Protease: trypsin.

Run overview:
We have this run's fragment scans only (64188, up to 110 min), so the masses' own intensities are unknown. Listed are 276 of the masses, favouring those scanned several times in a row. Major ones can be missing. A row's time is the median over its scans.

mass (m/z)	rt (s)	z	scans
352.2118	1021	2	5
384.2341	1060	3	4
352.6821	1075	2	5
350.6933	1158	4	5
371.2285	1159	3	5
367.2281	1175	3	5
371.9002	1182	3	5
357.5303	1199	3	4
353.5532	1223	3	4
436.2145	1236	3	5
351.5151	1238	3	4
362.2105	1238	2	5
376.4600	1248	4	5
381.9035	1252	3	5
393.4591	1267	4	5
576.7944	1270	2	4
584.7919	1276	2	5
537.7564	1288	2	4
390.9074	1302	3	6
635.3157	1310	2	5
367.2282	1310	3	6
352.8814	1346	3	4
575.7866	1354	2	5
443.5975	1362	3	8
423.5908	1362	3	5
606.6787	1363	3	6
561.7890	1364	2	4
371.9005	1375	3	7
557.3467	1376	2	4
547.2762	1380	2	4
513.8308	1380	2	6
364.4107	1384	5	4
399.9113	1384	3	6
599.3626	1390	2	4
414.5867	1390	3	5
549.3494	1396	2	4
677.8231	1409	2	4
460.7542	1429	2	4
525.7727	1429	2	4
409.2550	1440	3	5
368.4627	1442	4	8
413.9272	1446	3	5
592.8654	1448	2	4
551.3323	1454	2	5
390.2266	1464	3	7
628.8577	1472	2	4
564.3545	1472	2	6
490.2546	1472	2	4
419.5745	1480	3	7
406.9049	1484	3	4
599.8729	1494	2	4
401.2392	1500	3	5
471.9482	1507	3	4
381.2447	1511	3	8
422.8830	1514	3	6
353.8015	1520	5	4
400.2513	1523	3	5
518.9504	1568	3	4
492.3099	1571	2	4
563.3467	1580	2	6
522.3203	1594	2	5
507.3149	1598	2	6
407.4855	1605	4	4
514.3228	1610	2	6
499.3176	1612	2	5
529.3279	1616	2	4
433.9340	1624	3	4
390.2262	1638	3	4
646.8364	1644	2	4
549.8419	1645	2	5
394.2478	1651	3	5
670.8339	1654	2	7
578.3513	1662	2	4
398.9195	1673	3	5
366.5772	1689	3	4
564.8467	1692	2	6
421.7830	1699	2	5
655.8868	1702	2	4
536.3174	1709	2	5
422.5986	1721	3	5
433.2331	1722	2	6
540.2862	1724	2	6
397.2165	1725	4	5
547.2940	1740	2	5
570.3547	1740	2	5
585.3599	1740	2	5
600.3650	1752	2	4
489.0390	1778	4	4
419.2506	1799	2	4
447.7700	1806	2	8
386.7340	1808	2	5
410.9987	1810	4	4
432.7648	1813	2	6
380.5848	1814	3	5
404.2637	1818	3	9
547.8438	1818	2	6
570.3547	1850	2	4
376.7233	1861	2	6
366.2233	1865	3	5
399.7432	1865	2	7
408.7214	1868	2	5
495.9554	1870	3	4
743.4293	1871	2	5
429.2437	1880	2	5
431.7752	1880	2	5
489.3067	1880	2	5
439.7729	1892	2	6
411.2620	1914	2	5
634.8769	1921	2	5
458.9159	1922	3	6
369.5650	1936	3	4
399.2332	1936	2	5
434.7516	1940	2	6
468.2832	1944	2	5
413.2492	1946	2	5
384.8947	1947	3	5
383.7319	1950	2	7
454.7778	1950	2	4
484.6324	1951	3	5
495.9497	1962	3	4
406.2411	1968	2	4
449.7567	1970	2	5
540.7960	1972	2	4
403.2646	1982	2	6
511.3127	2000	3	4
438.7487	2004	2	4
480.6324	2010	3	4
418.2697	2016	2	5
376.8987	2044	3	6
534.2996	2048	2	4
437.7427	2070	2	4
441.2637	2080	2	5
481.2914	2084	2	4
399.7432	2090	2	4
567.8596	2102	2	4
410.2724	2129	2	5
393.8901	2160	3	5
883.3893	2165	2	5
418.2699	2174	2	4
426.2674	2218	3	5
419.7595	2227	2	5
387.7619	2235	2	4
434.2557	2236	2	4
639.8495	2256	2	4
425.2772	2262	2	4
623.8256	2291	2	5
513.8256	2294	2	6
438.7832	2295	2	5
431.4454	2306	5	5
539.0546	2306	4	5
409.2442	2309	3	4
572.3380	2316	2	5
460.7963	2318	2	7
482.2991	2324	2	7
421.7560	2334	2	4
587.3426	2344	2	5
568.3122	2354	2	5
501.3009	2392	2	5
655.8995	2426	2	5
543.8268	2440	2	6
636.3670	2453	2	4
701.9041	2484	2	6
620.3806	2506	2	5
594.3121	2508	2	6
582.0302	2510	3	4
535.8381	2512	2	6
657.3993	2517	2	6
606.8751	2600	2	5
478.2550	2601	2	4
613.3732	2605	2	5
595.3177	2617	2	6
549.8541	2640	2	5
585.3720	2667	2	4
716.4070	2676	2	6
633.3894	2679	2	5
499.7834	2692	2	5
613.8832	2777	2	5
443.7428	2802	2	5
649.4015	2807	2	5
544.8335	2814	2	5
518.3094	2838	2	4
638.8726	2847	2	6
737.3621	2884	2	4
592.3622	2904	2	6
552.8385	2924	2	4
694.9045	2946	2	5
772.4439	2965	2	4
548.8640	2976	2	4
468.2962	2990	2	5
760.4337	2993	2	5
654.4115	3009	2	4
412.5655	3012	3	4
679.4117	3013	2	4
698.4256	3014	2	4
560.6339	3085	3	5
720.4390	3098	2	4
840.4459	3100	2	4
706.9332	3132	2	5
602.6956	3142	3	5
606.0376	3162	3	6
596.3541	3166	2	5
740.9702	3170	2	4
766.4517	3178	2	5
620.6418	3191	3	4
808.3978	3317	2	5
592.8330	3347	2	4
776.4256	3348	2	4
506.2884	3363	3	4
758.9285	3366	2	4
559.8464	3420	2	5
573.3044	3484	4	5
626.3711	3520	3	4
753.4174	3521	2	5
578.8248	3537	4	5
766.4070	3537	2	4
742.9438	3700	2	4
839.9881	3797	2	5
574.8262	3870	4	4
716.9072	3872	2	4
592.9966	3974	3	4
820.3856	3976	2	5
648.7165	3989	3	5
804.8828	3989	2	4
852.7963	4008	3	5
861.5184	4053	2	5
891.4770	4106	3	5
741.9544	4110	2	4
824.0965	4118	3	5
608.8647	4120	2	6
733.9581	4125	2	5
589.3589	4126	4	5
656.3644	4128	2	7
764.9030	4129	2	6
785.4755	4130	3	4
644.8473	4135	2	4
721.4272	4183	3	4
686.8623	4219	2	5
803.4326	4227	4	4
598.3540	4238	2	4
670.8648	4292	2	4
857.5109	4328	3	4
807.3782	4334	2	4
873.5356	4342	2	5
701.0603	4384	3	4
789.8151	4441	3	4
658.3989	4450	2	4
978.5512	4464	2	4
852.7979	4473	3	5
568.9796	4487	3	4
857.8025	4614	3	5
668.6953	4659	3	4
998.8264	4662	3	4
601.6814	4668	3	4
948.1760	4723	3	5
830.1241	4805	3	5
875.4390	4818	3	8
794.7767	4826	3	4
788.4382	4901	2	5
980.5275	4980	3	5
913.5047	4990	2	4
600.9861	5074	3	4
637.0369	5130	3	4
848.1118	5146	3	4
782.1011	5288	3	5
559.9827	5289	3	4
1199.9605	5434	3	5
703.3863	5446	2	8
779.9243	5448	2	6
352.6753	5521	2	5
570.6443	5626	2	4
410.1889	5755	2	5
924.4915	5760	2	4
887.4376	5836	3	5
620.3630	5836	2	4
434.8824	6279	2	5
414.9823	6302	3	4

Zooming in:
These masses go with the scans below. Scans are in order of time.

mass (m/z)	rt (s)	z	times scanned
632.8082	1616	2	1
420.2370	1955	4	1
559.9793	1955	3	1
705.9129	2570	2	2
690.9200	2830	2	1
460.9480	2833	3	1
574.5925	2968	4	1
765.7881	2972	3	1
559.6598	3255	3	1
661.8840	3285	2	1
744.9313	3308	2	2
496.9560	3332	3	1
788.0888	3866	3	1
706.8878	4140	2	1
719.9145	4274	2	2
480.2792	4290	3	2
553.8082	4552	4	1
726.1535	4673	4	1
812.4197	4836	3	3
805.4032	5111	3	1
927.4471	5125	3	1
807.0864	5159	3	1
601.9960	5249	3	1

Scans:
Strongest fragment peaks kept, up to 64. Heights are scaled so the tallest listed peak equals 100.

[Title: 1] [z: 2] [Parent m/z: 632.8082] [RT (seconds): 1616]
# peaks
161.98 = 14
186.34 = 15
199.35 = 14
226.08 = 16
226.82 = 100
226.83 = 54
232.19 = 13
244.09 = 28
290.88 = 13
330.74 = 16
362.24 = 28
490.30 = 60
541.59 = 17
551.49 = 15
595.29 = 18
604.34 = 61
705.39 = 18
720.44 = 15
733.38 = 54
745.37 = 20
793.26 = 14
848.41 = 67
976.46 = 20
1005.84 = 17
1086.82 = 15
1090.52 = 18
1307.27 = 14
Best match: [TMTpro]-GQNEDQNVG (prob. 99%)
Ion assignments: 362.24 [b1 +[TMTpro]-G] | 490.30 [b2 +Q] | 604.34 [b3 +N] | 733.38 [b4 +E] | 848.41 [b5 +D] | 976.46 [b6 +Q] | 1090.52 [b7 +N] | 705.39 [a4] | 226.08 [internal NE-H2O] | 244.09 [internal NE]

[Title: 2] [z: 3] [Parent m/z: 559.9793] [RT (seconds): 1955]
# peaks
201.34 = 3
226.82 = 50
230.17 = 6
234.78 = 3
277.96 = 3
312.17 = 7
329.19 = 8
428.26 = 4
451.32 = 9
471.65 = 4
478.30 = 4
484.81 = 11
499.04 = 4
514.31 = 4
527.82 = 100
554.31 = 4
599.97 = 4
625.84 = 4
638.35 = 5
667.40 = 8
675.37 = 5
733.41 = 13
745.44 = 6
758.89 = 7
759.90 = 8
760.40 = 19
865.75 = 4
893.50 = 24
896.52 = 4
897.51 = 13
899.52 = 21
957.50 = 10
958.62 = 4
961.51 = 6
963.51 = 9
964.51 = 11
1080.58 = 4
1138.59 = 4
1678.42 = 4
Best match: [TMTpro]-FAHERPAHVPGR (prob. 90%)
Ion assignments: 329.19 [y3 +PGR] | 428.26 [y4 +V] | 733.41 [y7 +PAH] | 625.84 [b8^2] | 675.37 [b9^2 +V] | 312.17 [y3-NH3] | 1138.59 [y10-NH3] | 554.31 [parent-NH3^3]

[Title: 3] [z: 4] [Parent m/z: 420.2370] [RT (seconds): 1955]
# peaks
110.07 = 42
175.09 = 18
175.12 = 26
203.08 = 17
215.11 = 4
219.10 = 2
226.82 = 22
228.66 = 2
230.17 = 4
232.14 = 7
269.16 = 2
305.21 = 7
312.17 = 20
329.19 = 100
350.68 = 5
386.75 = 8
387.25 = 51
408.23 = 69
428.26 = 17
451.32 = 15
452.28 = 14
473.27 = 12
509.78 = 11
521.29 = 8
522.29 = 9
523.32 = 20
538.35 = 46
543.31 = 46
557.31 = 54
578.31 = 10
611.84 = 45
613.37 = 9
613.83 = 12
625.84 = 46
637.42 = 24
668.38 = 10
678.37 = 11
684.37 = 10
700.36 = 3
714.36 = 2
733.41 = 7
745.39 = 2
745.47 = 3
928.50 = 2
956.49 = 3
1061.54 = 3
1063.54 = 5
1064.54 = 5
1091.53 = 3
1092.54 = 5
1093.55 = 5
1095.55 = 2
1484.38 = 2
The same neutral mass as scan 2, at another charge and at about the same time. Shared peaks include scan 2's b8^2, y3, y4 and y7.
Best match: [TMTpro]-FAHERPAHVPGR (prob. 99%)
Ion assignments: 175.12 [y1 +R] | 232.14 [y2 +G] | 329.19 [y3 +P] | 428.26 [y4 +V] | 733.41 [y7 +PAH] | 509.78 [y9^2 +ER] | 578.31 [y10^2 +H] | 613.83 [y11^2 +A] | 452.28 [b1 +[TMTpro]-F] | 523.32 [b2 +A] | 473.27 [b5^2 +HER] | 557.31 [b7^2 +PA] | 625.84 [b8^2 +H] | 215.11 [y2-NH3] | 312.17 [y3-NH3] | 928.50 [b5-NH3] | 110.07 [imm H] | 305.21 [whole tag]

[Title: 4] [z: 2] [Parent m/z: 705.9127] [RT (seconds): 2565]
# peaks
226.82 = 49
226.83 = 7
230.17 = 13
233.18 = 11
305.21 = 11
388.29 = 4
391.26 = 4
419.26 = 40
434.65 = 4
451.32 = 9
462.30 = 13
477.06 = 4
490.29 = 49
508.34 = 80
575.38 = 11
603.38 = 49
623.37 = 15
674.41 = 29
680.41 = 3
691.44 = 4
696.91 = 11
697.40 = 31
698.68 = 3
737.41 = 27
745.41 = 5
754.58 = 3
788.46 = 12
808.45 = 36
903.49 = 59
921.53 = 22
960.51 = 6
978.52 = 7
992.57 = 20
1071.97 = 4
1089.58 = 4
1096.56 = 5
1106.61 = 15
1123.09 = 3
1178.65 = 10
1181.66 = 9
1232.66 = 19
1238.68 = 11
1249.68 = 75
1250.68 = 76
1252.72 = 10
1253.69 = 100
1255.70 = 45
Best match: [TMTpro]-NALANN[Deamidated]GK[TMTpro] (prob. 99%)
Ion assignments: 451.32 [y1 +K[TMTpro]] | 508.34 [y2 +G] | 623.37 [y3 +N[Deamidated]] | 737.41 [y4 +N] | 808.45 [y5 +A] | 921.53 [y6 +L] | 992.57 [y7 +A] | 419.26 [b1 +[TMTpro]-N] | 490.29 [b2 +A] | 603.38 [b3 +L] | 674.41 [b4 +A] | 788.46 [b5 +N] | 903.49 [b6 +N[Deamidated]] | 960.51 [b7 +G] | 391.26 [a1] | 462.30 [a2] | 575.38 [a3] | 696.91 [parent-H2O^2] | 697.40 [parent-NH3^2] | 305.21 [whole tag]

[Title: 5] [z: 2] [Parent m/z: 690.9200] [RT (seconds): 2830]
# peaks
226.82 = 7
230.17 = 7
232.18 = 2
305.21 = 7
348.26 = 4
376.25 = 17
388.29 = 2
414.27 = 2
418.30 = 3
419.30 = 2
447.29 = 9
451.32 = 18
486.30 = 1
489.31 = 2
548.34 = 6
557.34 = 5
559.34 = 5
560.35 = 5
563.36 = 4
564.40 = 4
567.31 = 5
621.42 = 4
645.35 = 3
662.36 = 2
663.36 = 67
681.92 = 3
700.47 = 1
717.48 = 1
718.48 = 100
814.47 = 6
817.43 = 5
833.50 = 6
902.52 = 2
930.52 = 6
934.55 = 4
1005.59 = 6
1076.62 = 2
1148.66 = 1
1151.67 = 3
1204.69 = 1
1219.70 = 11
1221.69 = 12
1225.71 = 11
Best match: [TMTpro]-AATDPGLK[TMTpro] (prob. 99%)
Ion assignments: 451.32 [y1 +K[TMTpro]] | 564.40 [y2 +L] | 621.42 [y3 +G] | 718.48 [y4 +P] | 833.50 [y5 +D] | 934.55 [y6 +T] | 1005.59 [y7 +A] | 376.25 [b1 +[TMTpro]-A] | 447.29 [b2 +A] | 548.34 [b3 +T] | 663.36 [b4 +D] | 817.43 [b6 +PG] | 930.52 [b7 +L] | 700.47 [y4-H2O] | 645.35 [b4-H2O] | 348.26 [a1] | 419.30 [a2] | 902.52 [a7] | 681.92 [parent-H2O^2] | 305.21 [whole tag]

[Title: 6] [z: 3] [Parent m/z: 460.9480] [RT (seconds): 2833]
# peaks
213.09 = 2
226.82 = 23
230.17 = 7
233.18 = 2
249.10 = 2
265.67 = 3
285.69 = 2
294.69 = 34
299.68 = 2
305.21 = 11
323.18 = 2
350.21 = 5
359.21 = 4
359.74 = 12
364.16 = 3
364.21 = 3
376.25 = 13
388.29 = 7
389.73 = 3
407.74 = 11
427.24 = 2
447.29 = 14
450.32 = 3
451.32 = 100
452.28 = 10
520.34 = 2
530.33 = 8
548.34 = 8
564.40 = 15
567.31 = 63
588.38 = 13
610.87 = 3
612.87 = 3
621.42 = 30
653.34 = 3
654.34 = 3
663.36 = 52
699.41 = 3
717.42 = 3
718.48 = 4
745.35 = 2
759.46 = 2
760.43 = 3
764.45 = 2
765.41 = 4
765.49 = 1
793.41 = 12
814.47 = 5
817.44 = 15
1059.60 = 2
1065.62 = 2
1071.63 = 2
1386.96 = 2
Same neutral mass as scan 5, at another charge and at about the same time. Shared peaks include that scan's b2, b3, b4, b6, y1, y2, y3 and y4.
Best match: [TMTpro]-AATDPGLK[TMTpro] (prob. 99%)
Ion assignments: 451.32 [y1 +K[TMTpro]] | 564.40 [y2 +L] | 621.42 [y3 +G] | 718.48 [y4 +P] | 359.74 [y4^2] | 376.25 [b1 +[TMTpro]-A] | 447.29 [b2 +A] | 548.34 [b3 +T] | 663.36 [b4 +D] | 817.44 [b6 +PG] | 530.33 [b3-H2O] | 520.34 [a3] | 213.09 [internal DP] | 305.21 [whole tag]

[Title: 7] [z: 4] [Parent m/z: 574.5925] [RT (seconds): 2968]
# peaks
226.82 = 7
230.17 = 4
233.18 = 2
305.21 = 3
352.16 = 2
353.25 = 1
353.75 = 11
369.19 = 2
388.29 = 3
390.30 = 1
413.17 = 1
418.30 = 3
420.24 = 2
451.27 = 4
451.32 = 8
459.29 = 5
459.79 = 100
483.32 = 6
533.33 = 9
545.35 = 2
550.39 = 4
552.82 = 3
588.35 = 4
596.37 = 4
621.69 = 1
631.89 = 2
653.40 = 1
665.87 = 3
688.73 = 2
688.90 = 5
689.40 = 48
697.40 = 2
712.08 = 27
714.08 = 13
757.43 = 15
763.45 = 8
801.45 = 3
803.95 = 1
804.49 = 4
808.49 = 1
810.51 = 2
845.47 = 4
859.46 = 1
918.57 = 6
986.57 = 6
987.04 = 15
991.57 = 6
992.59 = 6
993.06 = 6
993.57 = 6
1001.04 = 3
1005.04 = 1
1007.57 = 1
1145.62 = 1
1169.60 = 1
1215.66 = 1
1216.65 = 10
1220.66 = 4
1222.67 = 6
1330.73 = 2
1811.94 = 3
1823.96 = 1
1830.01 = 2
Best match: [TMTpro]-IDK[TMTpro]PEADPDRVK[TMTpro] (prob. 99%)
Ion assignments: 451.32 [y1 +K[TMTpro]] | 550.39 [y2 +V] | 353.75 [y3^2 +R] | 918.57 [y5 +PD] | 459.79 [y5^2] | 552.82 [y7^2 +AD] | 1330.73 [y9 +PE] | 665.87 [y9^2] | 588.35 [y10^3 +K[TMTpro]] | 418.30 [b1 +[TMTpro]-I] | 533.33 [b2 +D] | 483.32 [b3^2 +K[TMTpro]] | 596.37 [b5^2 +PE] | 631.89 [b6^2 +A] | 689.40 [b7^2 +D] | 804.49 [y4-NH3] | 451.27 [y5-NH3^2] | 1215.66 [y8-H2O] | 1216.65 [y8-NH3] | 390.30 [a1] | 369.19 [internal PDR] | 413.17 [internal PEAD] | 305.21 [whole tag]

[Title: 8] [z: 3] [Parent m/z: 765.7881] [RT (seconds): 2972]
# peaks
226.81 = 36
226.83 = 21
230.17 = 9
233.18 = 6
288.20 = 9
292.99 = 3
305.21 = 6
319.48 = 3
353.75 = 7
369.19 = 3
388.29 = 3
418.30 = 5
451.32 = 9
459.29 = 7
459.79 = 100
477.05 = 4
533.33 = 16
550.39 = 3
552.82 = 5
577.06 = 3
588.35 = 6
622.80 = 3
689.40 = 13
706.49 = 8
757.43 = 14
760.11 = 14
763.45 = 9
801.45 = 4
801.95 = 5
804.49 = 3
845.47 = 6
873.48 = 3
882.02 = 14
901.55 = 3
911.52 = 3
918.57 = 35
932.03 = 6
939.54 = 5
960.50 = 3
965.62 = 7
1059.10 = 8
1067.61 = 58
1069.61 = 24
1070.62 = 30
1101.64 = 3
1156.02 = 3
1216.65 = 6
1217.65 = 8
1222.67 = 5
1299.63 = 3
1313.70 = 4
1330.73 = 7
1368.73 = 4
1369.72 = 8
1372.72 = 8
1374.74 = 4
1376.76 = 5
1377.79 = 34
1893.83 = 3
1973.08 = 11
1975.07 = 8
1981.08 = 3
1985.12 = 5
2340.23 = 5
Same neutral mass as scan 7, in a different charge state and at about the same time. Shared peaks include that scan's y1, y2, y3^2, y5, y5^2, y7^2, y9 and y10^3.
Best match: [TMTpro]-IDK[TMTpro]PEADPDRVK[TMTpro] (prob. 99%)
Ion assignments: 451.32 [y1 +K[TMTpro]] | 550.39 [y2 +V] | 706.49 [y3 +R] | 353.75 [y3^2] | 918.57 [y5 +PD] | 459.79 [y5^2] | 552.82 [y7^2 +AD] | 1330.73 [y9 +PE] | 882.02 [y10^2 +K[TMTpro]] | 588.35 [y10^3] | 418.30 [b1 +[TMTpro]-I] | 533.33 [b2 +D] | 965.62 [b3 +K[TMTpro]] | 1377.79 [b7] | 689.40 [b7^2] | 873.48 [b10^2 +PDR] | 804.49 [y4-NH3] | 901.55 [y5-NH3] | 1216.65 [y8-NH3] | 1313.70 [y9-NH3] | 760.11 [parent-NH3^3] | 369.19 [internal PDR] | 305.21 [whole tag] | 1217.65 [y8-NH3 isotope]

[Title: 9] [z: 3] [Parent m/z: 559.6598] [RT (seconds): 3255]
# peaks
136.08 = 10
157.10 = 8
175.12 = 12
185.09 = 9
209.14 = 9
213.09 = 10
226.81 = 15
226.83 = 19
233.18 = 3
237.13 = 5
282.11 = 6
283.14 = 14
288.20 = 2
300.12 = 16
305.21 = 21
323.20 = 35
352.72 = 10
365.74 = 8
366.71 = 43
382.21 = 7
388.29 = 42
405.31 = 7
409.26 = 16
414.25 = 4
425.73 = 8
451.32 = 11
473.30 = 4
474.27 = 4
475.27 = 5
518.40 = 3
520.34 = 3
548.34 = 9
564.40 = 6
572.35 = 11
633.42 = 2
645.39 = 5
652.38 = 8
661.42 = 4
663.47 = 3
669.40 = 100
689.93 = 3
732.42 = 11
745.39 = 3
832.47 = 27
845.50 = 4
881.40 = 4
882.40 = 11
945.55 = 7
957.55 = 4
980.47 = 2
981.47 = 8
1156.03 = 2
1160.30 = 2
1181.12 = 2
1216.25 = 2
Best match: SPDK[TMTpro]IYPGQVLR (prob. 99%)
Ion assignments: 175.12 [y1 +R] | 288.20 [y2 +L] | 572.35 [y5 +GQV] | 669.40 [y6 +P] | 832.47 [y7 +Y] | 945.55 [y8 +I] | 185.09 [b2 +SP] | 300.12 [b3 +D] | 732.42 [b4 +K[TMTpro]] | 366.71 [b4^2] | 845.50 [b5 +I] | 652.38 [y6-NH3] | 282.11 [b3-H2O] | 414.25 [b5-H2O^2] | 157.10 [a2] | 213.09 [internal PD] | 283.14 [internal PGQ] | 382.21 [internal PGQV] | 520.34 [internal DK[TMTpro]-CO] | 548.34 [internal DK[TMTpro]] | 645.39 [internal PDK[TMTpro]] | 661.42 [internal DK[TMTpro]I] | 136.08 [imm Y] | 305.21 [whole tag]

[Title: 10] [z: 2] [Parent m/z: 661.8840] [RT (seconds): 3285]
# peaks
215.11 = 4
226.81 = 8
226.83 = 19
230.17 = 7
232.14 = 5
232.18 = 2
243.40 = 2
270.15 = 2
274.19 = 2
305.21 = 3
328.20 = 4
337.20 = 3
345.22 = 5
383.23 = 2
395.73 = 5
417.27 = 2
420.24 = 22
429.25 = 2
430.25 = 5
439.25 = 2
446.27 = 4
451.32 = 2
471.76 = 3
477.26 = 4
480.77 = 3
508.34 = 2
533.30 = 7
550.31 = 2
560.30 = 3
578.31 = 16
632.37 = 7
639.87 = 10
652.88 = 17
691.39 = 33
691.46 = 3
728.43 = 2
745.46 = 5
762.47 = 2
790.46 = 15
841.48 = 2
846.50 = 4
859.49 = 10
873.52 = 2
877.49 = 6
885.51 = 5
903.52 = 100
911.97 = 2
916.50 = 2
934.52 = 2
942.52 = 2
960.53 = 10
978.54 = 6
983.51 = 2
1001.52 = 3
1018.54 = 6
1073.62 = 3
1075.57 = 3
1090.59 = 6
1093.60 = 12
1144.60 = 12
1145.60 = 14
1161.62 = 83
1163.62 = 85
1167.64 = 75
Best match: [TMTpro]-DGTIVSTIGR (prob. 99%)
Ion assignments: 232.14 [y2 +GR] | 345.22 [y3 +I] | 446.27 [y4 +T] | 533.30 [y5 +S] | 632.37 [y6 +V] | 745.46 [y7 +I] | 846.50 [y8 +T] | 903.52 [y9 +G] | 420.24 [b1 +[TMTpro]-D] | 477.26 [b2 +G] | 578.31 [b3 +T] | 691.39 [b4 +I] | 790.46 [b5 +V] | 877.49 [b6 +S] | 978.54 [b7 +T] | 215.11 [y2-NH3] | 328.20 [y3-NH3] | 429.25 [y4-NH3] | 728.43 [y7-NH3] | 885.51 [y9-H2O] | 560.30 [b3-H2O] | 960.53 [b7-H2O] | 1073.62 [b8-H2O] | 550.31 [a3] | 762.47 [a5] | 652.88 [parent-H2O^2] | 305.21 [whole tag]

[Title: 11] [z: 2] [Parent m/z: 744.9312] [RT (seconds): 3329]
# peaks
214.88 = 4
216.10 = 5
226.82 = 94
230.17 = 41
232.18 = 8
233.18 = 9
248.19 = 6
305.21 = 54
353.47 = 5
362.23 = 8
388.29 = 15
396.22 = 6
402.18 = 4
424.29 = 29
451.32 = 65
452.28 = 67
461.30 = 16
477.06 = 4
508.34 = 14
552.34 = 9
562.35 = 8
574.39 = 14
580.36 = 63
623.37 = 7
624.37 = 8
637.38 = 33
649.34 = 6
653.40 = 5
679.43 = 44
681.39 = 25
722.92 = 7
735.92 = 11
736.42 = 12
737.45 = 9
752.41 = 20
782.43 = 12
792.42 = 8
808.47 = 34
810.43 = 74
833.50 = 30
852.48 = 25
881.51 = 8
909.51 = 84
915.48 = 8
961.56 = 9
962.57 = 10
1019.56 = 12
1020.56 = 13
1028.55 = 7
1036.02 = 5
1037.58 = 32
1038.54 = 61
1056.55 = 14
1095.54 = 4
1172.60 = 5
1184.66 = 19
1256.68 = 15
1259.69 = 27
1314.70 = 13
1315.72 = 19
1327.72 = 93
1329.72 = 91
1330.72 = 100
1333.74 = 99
Best match: [TMTpro]-FQTEVEK[TMTpro] (prob. 98%)
Ion assignments: 451.32 [y1 +K[TMTpro]] | 580.36 [y2 +E] | 679.43 [y3 +V] | 808.47 [y4 +E] | 1037.58 [y6 +QT] | 452.28 [b1 +[TMTpro]-F] | 681.39 [b3 +QT] | 810.43 [b4 +E] | 909.51 [b5 +V] | 1038.54 [b6 +E] | 562.35 [y2-H2O] | 396.22 [y4-NH3^2] | 1019.56 [y6-H2O] | 1020.56 [y6-NH3] | 792.42 [b4-H2O] | 424.29 [a1] | 552.34 [a2] | 653.40 [a3] | 782.43 [a4] | 881.51 [a5] | 735.92 [parent-H2O^2] | 736.42 [parent-NH3^2] | 305.21 [whole tag]

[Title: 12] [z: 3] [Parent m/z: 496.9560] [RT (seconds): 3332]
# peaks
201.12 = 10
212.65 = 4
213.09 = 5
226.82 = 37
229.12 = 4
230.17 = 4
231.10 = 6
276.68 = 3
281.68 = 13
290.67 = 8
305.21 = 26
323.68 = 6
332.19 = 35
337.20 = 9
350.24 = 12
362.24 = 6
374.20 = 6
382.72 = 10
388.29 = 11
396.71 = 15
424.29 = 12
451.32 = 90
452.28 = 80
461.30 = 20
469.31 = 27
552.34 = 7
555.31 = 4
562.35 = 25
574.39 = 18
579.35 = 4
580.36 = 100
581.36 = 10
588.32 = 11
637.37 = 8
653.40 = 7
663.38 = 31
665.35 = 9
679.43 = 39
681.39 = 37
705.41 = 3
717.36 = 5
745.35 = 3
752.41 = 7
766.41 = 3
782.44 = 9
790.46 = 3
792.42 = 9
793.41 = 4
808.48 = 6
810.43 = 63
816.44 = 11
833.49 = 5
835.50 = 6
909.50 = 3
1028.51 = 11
The same neutral mass as scan 11, at another charge and at about the same time. The peaks in common include scan 11's b1, b3, b4, b5, y1, y2, y3 and y4.
Best match: [TMTpro]-FQTEVEK[TMTpro] (prob. 98%)
Ion assignments: 451.32 [y1 +K[TMTpro]] | 580.36 [y2 +E] | 679.43 [y3 +V] | 808.48 [y4 +E] | 452.28 [b1 +[TMTpro]-F] | 681.39 [b3 +QT] | 810.43 [b4 +E] | 909.50 [b5 +V] | 562.35 [y2-H2O] | 281.68 [y2-H2O^2] | 790.46 [y4-H2O] | 663.38 [b3-H2O] | 792.42 [b4-H2O] | 793.41 [b4-NH3] | 424.29 [a1] | 552.34 [a2] | 653.40 [a3] | 782.44 [a4] | 201.12 [internal EV-CO] | 213.09 [internal TE-H2O] | 229.12 [internal EV] | 231.10 [internal TE] | 305.21 [whole tag]

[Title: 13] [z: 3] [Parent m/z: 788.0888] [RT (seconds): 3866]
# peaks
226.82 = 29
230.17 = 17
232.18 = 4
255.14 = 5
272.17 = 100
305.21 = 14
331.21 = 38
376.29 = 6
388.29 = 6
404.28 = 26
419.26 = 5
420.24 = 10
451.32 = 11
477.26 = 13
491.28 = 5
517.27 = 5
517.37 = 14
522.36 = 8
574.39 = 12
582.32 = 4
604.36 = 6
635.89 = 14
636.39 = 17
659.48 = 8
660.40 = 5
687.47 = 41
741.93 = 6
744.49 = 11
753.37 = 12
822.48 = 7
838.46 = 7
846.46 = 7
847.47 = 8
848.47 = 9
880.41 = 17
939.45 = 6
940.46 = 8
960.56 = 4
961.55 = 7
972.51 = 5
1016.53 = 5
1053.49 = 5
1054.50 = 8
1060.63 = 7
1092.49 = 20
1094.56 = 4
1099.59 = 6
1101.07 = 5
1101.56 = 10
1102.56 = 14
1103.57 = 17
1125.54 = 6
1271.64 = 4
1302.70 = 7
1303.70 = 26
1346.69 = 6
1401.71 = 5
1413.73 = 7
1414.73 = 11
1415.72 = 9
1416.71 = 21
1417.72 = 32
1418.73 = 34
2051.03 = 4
Best match: [TMTpro]-DALYAK[TMTpro]PDFSEADGVR (prob. 99%)
Ion assignments: 331.21 [y3 +GVR] | 517.27 [y5 +AD] | 880.41 [y8 +FSE] | 1092.49 [y10 +PD] | 420.24 [b1 +[TMTpro]-D] | 491.28 [b2 +A] | 604.36 [b3 +L] | 838.46 [b5 +YA] | 635.89 [b6^2 +K[TMTpro]] | 741.93 [b8^2 +PD] | 1016.53 [b13^2] | 1094.56 [b15^2 +GV] | 305.21 [whole tag]

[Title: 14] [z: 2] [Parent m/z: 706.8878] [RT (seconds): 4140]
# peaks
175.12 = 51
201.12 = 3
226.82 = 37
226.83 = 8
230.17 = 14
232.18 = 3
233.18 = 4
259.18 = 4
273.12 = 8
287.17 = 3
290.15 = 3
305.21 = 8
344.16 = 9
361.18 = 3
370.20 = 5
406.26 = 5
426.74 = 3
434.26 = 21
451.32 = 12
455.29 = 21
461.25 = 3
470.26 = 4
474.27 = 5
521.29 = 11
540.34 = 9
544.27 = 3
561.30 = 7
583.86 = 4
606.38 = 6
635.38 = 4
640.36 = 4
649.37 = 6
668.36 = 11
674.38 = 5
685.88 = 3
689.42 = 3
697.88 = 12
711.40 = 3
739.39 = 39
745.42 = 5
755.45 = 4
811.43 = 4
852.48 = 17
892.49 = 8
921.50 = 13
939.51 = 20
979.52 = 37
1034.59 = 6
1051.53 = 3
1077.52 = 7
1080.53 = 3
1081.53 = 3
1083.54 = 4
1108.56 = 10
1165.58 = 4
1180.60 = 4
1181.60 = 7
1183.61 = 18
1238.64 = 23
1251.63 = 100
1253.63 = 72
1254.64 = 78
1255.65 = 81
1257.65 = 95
Best match: [TMTpro]-ESFALSLADR (prob. 99%)
Ion assignments: 175.12 [y1 +R] | 290.15 [y2 +D] | 361.18 [y3 +A] | 474.27 [y4 +L] | 561.30 [y5 +S] | 674.38 [y6 +L] | 745.42 [y7 +A] | 892.49 [y8 +F] | 979.52 [y9 +S] | 434.26 [b1 +[TMTpro]-E] | 521.29 [b2 +S] | 668.36 [b3 +F] | 739.39 [b4 +A] | 852.48 [b5 +L] | 939.51 [b6 +S] | 273.12 [y2-NH3] | 344.16 [y3-NH3] | 544.27 [y5-NH3] | 921.50 [b6-H2O] | 1034.59 [b7-H2O] | 406.26 [a1] | 640.36 [a3] | 711.40 [a4] | 697.88 [parent-H2O^2] | 305.21 [whole tag]

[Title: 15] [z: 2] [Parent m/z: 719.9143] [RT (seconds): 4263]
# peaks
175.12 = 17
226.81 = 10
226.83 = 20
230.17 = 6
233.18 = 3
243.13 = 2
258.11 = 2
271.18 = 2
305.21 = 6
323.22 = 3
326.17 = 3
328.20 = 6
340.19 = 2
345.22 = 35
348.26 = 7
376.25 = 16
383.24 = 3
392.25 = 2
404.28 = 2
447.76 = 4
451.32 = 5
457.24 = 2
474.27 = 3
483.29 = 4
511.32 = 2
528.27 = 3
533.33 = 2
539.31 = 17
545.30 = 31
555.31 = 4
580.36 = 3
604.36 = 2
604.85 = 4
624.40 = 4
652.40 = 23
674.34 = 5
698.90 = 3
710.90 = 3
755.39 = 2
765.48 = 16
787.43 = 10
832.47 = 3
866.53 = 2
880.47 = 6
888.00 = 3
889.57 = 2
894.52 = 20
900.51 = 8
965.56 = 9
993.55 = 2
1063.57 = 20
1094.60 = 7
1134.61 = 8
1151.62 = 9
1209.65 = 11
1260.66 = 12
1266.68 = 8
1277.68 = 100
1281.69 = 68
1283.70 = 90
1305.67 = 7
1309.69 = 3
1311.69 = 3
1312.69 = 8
Best match: [TMTpro]-AYILEAEGIR (prob. 99%)
Ion assignments: 175.12 [y1 +R] | 345.22 [y3 +GI] | 474.27 [y4 +E] | 545.30 [y5 +A] | 674.34 [y6 +E] | 787.43 [y7 +L] | 900.51 [y8 +I] | 1063.57 [y9 +Y] | 376.25 [b1 +[TMTpro]-A] | 539.31 [b2 +Y] | 652.40 [b3 +I] | 765.48 [b4 +L] | 894.52 [b5 +E] | 965.56 [b6 +A] | 1094.60 [b7 +E] | 1151.62 [b8 +G] | 271.18 [y2-NH3] | 328.20 [y3-NH3] | 457.24 [y4-NH3] | 528.27 [y5-NH3] | 348.26 [a1] | 511.32 [a2] | 624.40 [a3] | 866.53 [a5] | 710.90 [parent-H2O^2] | 258.11 [internal AEG] | 305.21 [whole tag]

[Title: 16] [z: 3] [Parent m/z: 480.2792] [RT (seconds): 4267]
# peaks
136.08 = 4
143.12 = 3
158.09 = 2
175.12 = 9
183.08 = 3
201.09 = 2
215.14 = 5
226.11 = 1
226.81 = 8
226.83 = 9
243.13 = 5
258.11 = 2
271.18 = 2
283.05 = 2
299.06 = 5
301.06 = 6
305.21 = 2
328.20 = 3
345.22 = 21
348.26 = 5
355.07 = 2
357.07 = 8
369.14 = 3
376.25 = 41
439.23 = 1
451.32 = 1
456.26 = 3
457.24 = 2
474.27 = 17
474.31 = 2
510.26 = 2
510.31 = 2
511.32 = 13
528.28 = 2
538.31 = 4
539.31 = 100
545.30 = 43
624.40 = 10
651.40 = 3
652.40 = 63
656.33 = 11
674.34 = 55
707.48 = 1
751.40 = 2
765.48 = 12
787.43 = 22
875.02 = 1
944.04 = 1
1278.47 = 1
The same neutral mass as scan 15, at another charge and at about the same time. The peaks in common include scan 15's b3, b4, y1, y3, y4, y5, y6 and y7.
Best match: [TMTpro]-AYILEAEGIR (prob. 99%)
Ion assignments: 175.12 [y1 +R] | 345.22 [y3 +GI] | 474.27 [y4 +E] | 545.30 [y5 +A] | 674.34 [y6 +E] | 787.43 [y7 +L] | 376.25 [b1 +[TMTpro]-A] | 539.31 [b2 +Y] | 652.40 [b3 +I] | 765.48 [b4 +L] | 158.09 [y1-NH3] | 271.18 [y2-NH3] | 328.20 [y3-NH3] | 456.26 [y4-H2O] | 457.24 [y4-NH3] | 528.28 [y5-NH3] | 656.33 [y6-H2O] | 348.26 [a1] | 511.32 [a2] | 624.40 [a3] | 183.08 [internal EA-H2O] | 201.09 [internal EA] | 215.14 [internal LE-CO] | 243.13 [internal LE] | 258.11 [internal AEG] | 136.08 [imm Y] | 305.21 [whole tag]

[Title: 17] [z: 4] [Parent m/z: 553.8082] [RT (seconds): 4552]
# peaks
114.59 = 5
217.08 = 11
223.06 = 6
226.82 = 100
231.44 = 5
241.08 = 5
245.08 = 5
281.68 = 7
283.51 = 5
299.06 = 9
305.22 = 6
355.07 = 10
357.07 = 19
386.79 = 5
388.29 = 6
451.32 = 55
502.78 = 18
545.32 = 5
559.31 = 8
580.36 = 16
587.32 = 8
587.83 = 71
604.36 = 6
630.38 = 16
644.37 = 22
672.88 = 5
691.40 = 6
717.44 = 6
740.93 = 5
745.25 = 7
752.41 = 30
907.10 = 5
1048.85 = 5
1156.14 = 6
Best match: [TMTpro]-DRWLELGLTDEEK[TMTpro] (prob. 99%)
Ion assignments: 451.32 [y1 +K[TMTpro]] | 580.36 [y2 +E] | 502.78 [b5^2] | 559.31 [b6^2 +L] | 587.83 [b7^2 +G] | 644.37 [b8^2 +L] | 752.41 [b10^2 +TD] | 281.68 [y2-H2O^2] | 691.40 [y3-H2O] | 217.08 [internal TD] | 245.08 [internal DE] | 305.22 [whole tag]

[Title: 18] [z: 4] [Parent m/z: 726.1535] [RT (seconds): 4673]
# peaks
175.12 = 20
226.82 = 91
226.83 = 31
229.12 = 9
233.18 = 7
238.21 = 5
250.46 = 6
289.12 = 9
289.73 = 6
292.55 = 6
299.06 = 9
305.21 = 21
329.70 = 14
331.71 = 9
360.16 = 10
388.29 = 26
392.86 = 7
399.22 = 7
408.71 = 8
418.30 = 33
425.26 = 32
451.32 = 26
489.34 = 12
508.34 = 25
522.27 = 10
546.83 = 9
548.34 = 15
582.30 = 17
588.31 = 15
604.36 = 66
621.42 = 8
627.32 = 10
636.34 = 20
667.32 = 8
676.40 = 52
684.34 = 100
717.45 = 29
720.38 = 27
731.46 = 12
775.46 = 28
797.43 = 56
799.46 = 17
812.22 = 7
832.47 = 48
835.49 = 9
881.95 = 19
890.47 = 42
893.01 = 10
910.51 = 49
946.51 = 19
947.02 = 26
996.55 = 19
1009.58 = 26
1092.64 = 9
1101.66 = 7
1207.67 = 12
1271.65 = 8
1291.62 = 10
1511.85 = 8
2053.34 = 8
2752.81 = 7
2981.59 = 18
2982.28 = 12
Best match: [TMTpro]-IADLDNNGDK[TMTpro]DIVLLGSDLHR (prob. 99%)
Ion assignments: 175.12 [y1 +R] | 425.26 [y3 +LH] | 627.32 [y5 +SD] | 684.34 [y6 +G] | 797.43 [y7 +L] | 399.22 [y7^2] | 910.51 [y8 +L] | 1009.58 [y9 +V] | 835.49 [y12^2 +K[TMTpro]DI] | 893.01 [y13^2 +D] | 418.30 [b1 +[TMTpro]-I] | 489.34 [b2 +A] | 604.36 [b3 +D] | 717.45 [b4 +L] | 832.47 [b5 +D] | 946.51 [b6 +N] | 890.47 [b11^2] | 947.02 [b12^2 +I] | 996.55 [b13^2 +V] | 667.32 [y6-NH3] | 881.95 [b11-NH3^2] | 229.12 [internal DL] | 548.34 [internal DK[TMTpro]] | 720.38 [internal GDK[TMTpro]D] | 305.21 [whole tag]

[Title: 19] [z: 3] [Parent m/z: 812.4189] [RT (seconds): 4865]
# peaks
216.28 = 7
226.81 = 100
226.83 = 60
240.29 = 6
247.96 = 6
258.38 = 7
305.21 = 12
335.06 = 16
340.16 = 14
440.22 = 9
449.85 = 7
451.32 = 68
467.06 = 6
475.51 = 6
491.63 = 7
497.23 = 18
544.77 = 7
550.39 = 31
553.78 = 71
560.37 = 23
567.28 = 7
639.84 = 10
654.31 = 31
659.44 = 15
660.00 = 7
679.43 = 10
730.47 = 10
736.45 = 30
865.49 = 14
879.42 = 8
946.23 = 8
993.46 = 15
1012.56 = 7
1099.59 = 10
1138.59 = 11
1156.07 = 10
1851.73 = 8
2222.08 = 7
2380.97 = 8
Best match: [TMTpro]-DM[Oxidation]SPQNIMVSFEGEVK[TMTpro] (prob. 99%)
Ion assignments: 451.32 [y1 +K[TMTpro]] | 550.39 [y2 +V] | 679.43 [y3 +E] | 736.45 [y4 +G] | 865.49 [y5 +E] | 1012.56 [y6 +F] | 1099.59 [y7 +S] | 567.28 [b2 +[TMTpro]-DM[Oxidation]] | 654.31 [b3 +S] | 879.42 [b5 +PQ] | 993.46 [b6 +N] | 340.16 [internal PQN] | 305.21 [whole tag]

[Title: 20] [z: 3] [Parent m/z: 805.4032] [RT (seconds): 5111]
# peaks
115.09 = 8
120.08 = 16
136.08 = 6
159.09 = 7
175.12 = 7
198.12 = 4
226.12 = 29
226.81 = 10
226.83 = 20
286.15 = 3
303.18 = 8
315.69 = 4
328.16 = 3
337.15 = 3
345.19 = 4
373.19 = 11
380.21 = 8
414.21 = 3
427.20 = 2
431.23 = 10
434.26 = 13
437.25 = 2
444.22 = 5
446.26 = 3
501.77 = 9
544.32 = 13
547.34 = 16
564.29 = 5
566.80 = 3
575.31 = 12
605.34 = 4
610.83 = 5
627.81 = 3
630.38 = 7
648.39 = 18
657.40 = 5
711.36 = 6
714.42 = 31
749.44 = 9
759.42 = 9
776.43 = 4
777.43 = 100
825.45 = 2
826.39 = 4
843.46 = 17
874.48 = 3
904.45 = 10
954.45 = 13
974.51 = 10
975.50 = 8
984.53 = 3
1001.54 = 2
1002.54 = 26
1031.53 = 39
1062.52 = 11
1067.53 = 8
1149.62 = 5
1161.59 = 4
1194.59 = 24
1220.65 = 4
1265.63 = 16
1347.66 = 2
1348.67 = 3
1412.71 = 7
Best match: [TMTpro]-DGSFDQIWVSAPSDSLVMR (prob. 99%)
Ion assignments: 175.12 [y1 +R] | 605.34 [y5] | 303.18 [y5^2] | 904.45 [y8 +PSD] | 975.50 [y9 +A] | 1062.52 [y10 +S] | 1161.59 [y11 +V] | 1347.66 [y12 +W] | 564.29 [b3 +[TMTpro]-DGS] | 711.36 [b4 +F] | 826.39 [b5 +D] | 954.45 [b6 +Q] | 1067.53 [b7 +I] | 444.22 [y8-NH3^2] | 120.08 [imm F] | 159.09 [imm W] | 1348.67 [y12 isotope]
Likely co-fragmented peptide: [TMTpro]-EITEPQFAYGMEGLLQQR (3+, m/z 805.42): 431.23 [y3] | 544.32 [y4] | 547.34 [b2] | 648.39 [b3] | 657.40 [y5] | 714.42 [y6] | 777.43 [b4] | 843.46 [y7] | 874.48 [b5] | 974.51 [y8] | 1002.54 [b6] | 1031.53 [y9] | 1194.59 [y10] | 1220.65 [b8] | 1265.63 [y11]

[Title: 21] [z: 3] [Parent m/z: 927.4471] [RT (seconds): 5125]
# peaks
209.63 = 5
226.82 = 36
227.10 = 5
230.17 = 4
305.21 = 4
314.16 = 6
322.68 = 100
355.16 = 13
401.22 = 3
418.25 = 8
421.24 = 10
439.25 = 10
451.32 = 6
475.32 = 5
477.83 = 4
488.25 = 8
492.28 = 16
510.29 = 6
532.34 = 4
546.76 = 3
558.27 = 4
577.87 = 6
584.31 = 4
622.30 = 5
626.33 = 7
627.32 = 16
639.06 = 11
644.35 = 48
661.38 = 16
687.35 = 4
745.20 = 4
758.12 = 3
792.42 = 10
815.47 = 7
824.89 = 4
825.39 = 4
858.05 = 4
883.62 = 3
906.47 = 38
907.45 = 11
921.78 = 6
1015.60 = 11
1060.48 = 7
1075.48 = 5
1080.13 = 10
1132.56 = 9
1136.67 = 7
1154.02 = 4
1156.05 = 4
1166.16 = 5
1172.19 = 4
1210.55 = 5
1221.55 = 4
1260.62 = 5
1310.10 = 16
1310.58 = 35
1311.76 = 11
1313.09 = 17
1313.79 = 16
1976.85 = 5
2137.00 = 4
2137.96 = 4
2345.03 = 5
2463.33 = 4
Best match: [TMTpro]-GLGEMNPEQLWETTMDPESRR (prob. 99%)
Ion assignments: 418.25 [y3 +SRR] | 209.63 [y3^2] | 644.35 [y5 +PE] | 322.68 [y5^2] | 546.76 [y9^2] | 1221.55 [y10 +E] | 824.89 [y13^2 +QLW] | 1060.48 [y17^2] | 475.32 [b2 +[TMTpro]-GL] | 532.34 [b3 +G] | 661.38 [b4 +E] | 792.42 [b5 +M] | 906.47 [b6 +N] | 1132.56 [b8 +PE] | 1260.62 [b9 +Q] | 2137.00 [b16] | 401.22 [y3-NH3] | 626.33 [y5-H2O] | 627.32 [y5-NH3] | 314.16 [y5-NH3^2] | 1075.48 [y9-NH3] | 921.78 [parent-NH3^3] | 227.10 [internal PE] | 355.16 [internal PEQ] | 305.21 [whole tag] | 825.39 [y13^2 isotope]

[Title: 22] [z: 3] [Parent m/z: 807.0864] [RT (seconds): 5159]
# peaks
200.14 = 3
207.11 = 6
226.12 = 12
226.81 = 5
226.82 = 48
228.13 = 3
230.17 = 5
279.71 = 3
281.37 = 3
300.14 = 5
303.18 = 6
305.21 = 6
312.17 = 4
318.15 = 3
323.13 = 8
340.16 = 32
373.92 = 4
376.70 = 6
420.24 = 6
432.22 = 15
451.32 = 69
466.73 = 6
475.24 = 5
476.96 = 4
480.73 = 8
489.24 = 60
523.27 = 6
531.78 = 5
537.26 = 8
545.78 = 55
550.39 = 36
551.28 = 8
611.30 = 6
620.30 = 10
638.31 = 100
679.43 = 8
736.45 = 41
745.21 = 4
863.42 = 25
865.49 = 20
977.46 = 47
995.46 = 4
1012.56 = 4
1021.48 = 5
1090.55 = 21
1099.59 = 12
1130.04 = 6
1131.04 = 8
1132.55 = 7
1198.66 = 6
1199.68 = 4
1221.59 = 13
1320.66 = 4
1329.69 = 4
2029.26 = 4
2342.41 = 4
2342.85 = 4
Against scan 19, this peptide measures about 16.00 Da lighter. Shared peaks include scan 19's y1, y2, y3, y4, y5, y6 and y7. Moved by the same mass: that scan's b2 to 551.28, b3 to 638.31, b5 to 863.42, b6 to 977.46.
Best match: [TMTpro]-DMSPQNIMVSFEGEVK[TMTpro] (prob. 99%)
Ion assignments: 451.32 [y1 +K[TMTpro]] | 550.39 [y2 +V] | 679.43 [y3 +E] | 736.45 [y4 +G] | 865.49 [y5 +E] | 1012.56 [y6 +F] | 1099.59 [y7 +S] | 1198.66 [y8 +V] | 1329.69 [y9 +M] | 420.24 [b1 +[TMTpro]-D] | 551.28 [b2 +M] | 638.31 [b3 +S] | 863.42 [b5 +PQ] | 977.46 [b6 +N] | 1090.55 [b7 +I] | 1221.59 [b8 +M] | 1320.66 [b9 +V] | 620.30 [b3-H2O] | 200.14 [internal NI-CO] | 226.12 [internal PQ] | 228.13 [internal NI] | 300.14 [internal MVS-H2O] | 318.15 [internal MVS] | 340.16 [internal PQN] | 305.21 [whole tag]

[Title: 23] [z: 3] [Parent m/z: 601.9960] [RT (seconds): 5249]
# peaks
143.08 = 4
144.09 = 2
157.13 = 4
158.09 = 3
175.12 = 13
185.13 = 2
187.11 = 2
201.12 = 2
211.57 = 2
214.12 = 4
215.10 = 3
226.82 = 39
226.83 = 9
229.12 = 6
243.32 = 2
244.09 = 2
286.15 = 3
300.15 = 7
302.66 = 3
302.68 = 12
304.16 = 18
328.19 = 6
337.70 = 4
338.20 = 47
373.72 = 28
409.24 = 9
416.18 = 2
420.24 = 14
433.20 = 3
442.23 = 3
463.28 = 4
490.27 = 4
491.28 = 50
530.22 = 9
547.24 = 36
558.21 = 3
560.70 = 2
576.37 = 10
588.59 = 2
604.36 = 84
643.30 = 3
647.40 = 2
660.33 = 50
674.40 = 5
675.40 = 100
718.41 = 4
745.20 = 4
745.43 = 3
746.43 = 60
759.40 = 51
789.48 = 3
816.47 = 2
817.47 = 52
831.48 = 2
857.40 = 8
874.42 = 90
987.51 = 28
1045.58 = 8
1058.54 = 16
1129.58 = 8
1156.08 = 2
Best match: [TMTpro]-DAIAAAIDVLNEER (prob. 99%)
Ion assignments: 175.12 [y1 +R] | 304.16 [y2 +E] | 433.20 [y3 +E] | 547.24 [y4 +N] | 660.33 [y5 +L] | 759.40 [y6 +V] | 874.42 [y7 +D] | 987.51 [y8 +I] | 1058.54 [y9 +A] | 1129.58 [y10 +A] | 420.24 [b1 +[TMTpro]-D] | 491.28 [b2 +A] | 604.36 [b3 +I] | 675.40 [b4 +A] | 746.43 [b5 +A] | 817.47 [b6 +A] | 1045.58 [b8 +ID] | 158.09 [y1-NH3] | 286.15 [y2-H2O] | 416.18 [y3-NH3] | 530.22 [y4-NH3] | 643.30 [y5-NH3] | 857.40 [y7-NH3] | 463.28 [a2] | 576.37 [a3] | 647.40 [a4] | 789.48 [a6] | 143.08 [internal AA] | 157.13 [internal AI-CO] | 185.13 [internal AI] | 187.11 [internal DV-CO] | 201.12 [internal ID-CO] | 214.12 [internal AAA] | 215.10 [internal DV] | 229.12 [internal ID] | 244.09 [internal NE] | 300.15 [internal AID] | 328.19 [internal IDV] | 442.23 [internal DVLN]

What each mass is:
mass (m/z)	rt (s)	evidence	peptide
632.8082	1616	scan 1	[TMTpro]-GQNEDQNVG
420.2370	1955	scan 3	[TMTpro]-FAHERPAHVPGR
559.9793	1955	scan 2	[TMTpro]-FAHERPAHVPGR
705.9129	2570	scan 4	[TMTpro]-NALANN[Deamidated]GK[TMTpro]
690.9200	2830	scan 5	[TMTpro]-AATDPGLK[TMTpro]
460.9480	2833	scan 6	[TMTpro]-AATDPGLK[TMTpro]
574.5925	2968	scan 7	[TMTpro]-IDK[TMTpro]PEADPDRVK[TMTpro]
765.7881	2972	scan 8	[TMTpro]-IDK[TMTpro]PEADPDRVK[TMTpro]
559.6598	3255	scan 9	SPDK[TMTpro]IYPGQVLR
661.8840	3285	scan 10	[TMTpro]-DGTIVSTIGR
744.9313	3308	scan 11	[TMTpro]-FQTEVEK[TMTpro]
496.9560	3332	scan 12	[TMTpro]-FQTEVEK[TMTpro]
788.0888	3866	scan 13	[TMTpro]-DALYAK[TMTpro]PDFSEADGVR
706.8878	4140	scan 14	[TMTpro]-ESFALSLADR
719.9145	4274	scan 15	[TMTpro]-AYILEAEGIR
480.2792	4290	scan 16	[TMTpro]-AYILEAEGIR
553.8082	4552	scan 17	[TMTpro]-DRWLELGLTDEEK[TMTpro]
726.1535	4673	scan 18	[TMTpro]-IADLDNNGDK[TMTpro]DIVLLGSDLHR
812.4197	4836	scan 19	[TMTpro]-DM[Oxidation]SPQNIMVSFEGEVK[TMTpro]
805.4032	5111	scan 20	[TMTpro]-DGSFDQIWVSAPSDSLVMR
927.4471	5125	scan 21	[TMTpro]-GLGEMNPEQLWETTMDPESRR
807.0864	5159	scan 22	[TMTpro]-DMSPQNIMVSFEGEVK[TMTpro]
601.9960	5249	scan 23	[TMTpro]-DAIAAAIDVLNEER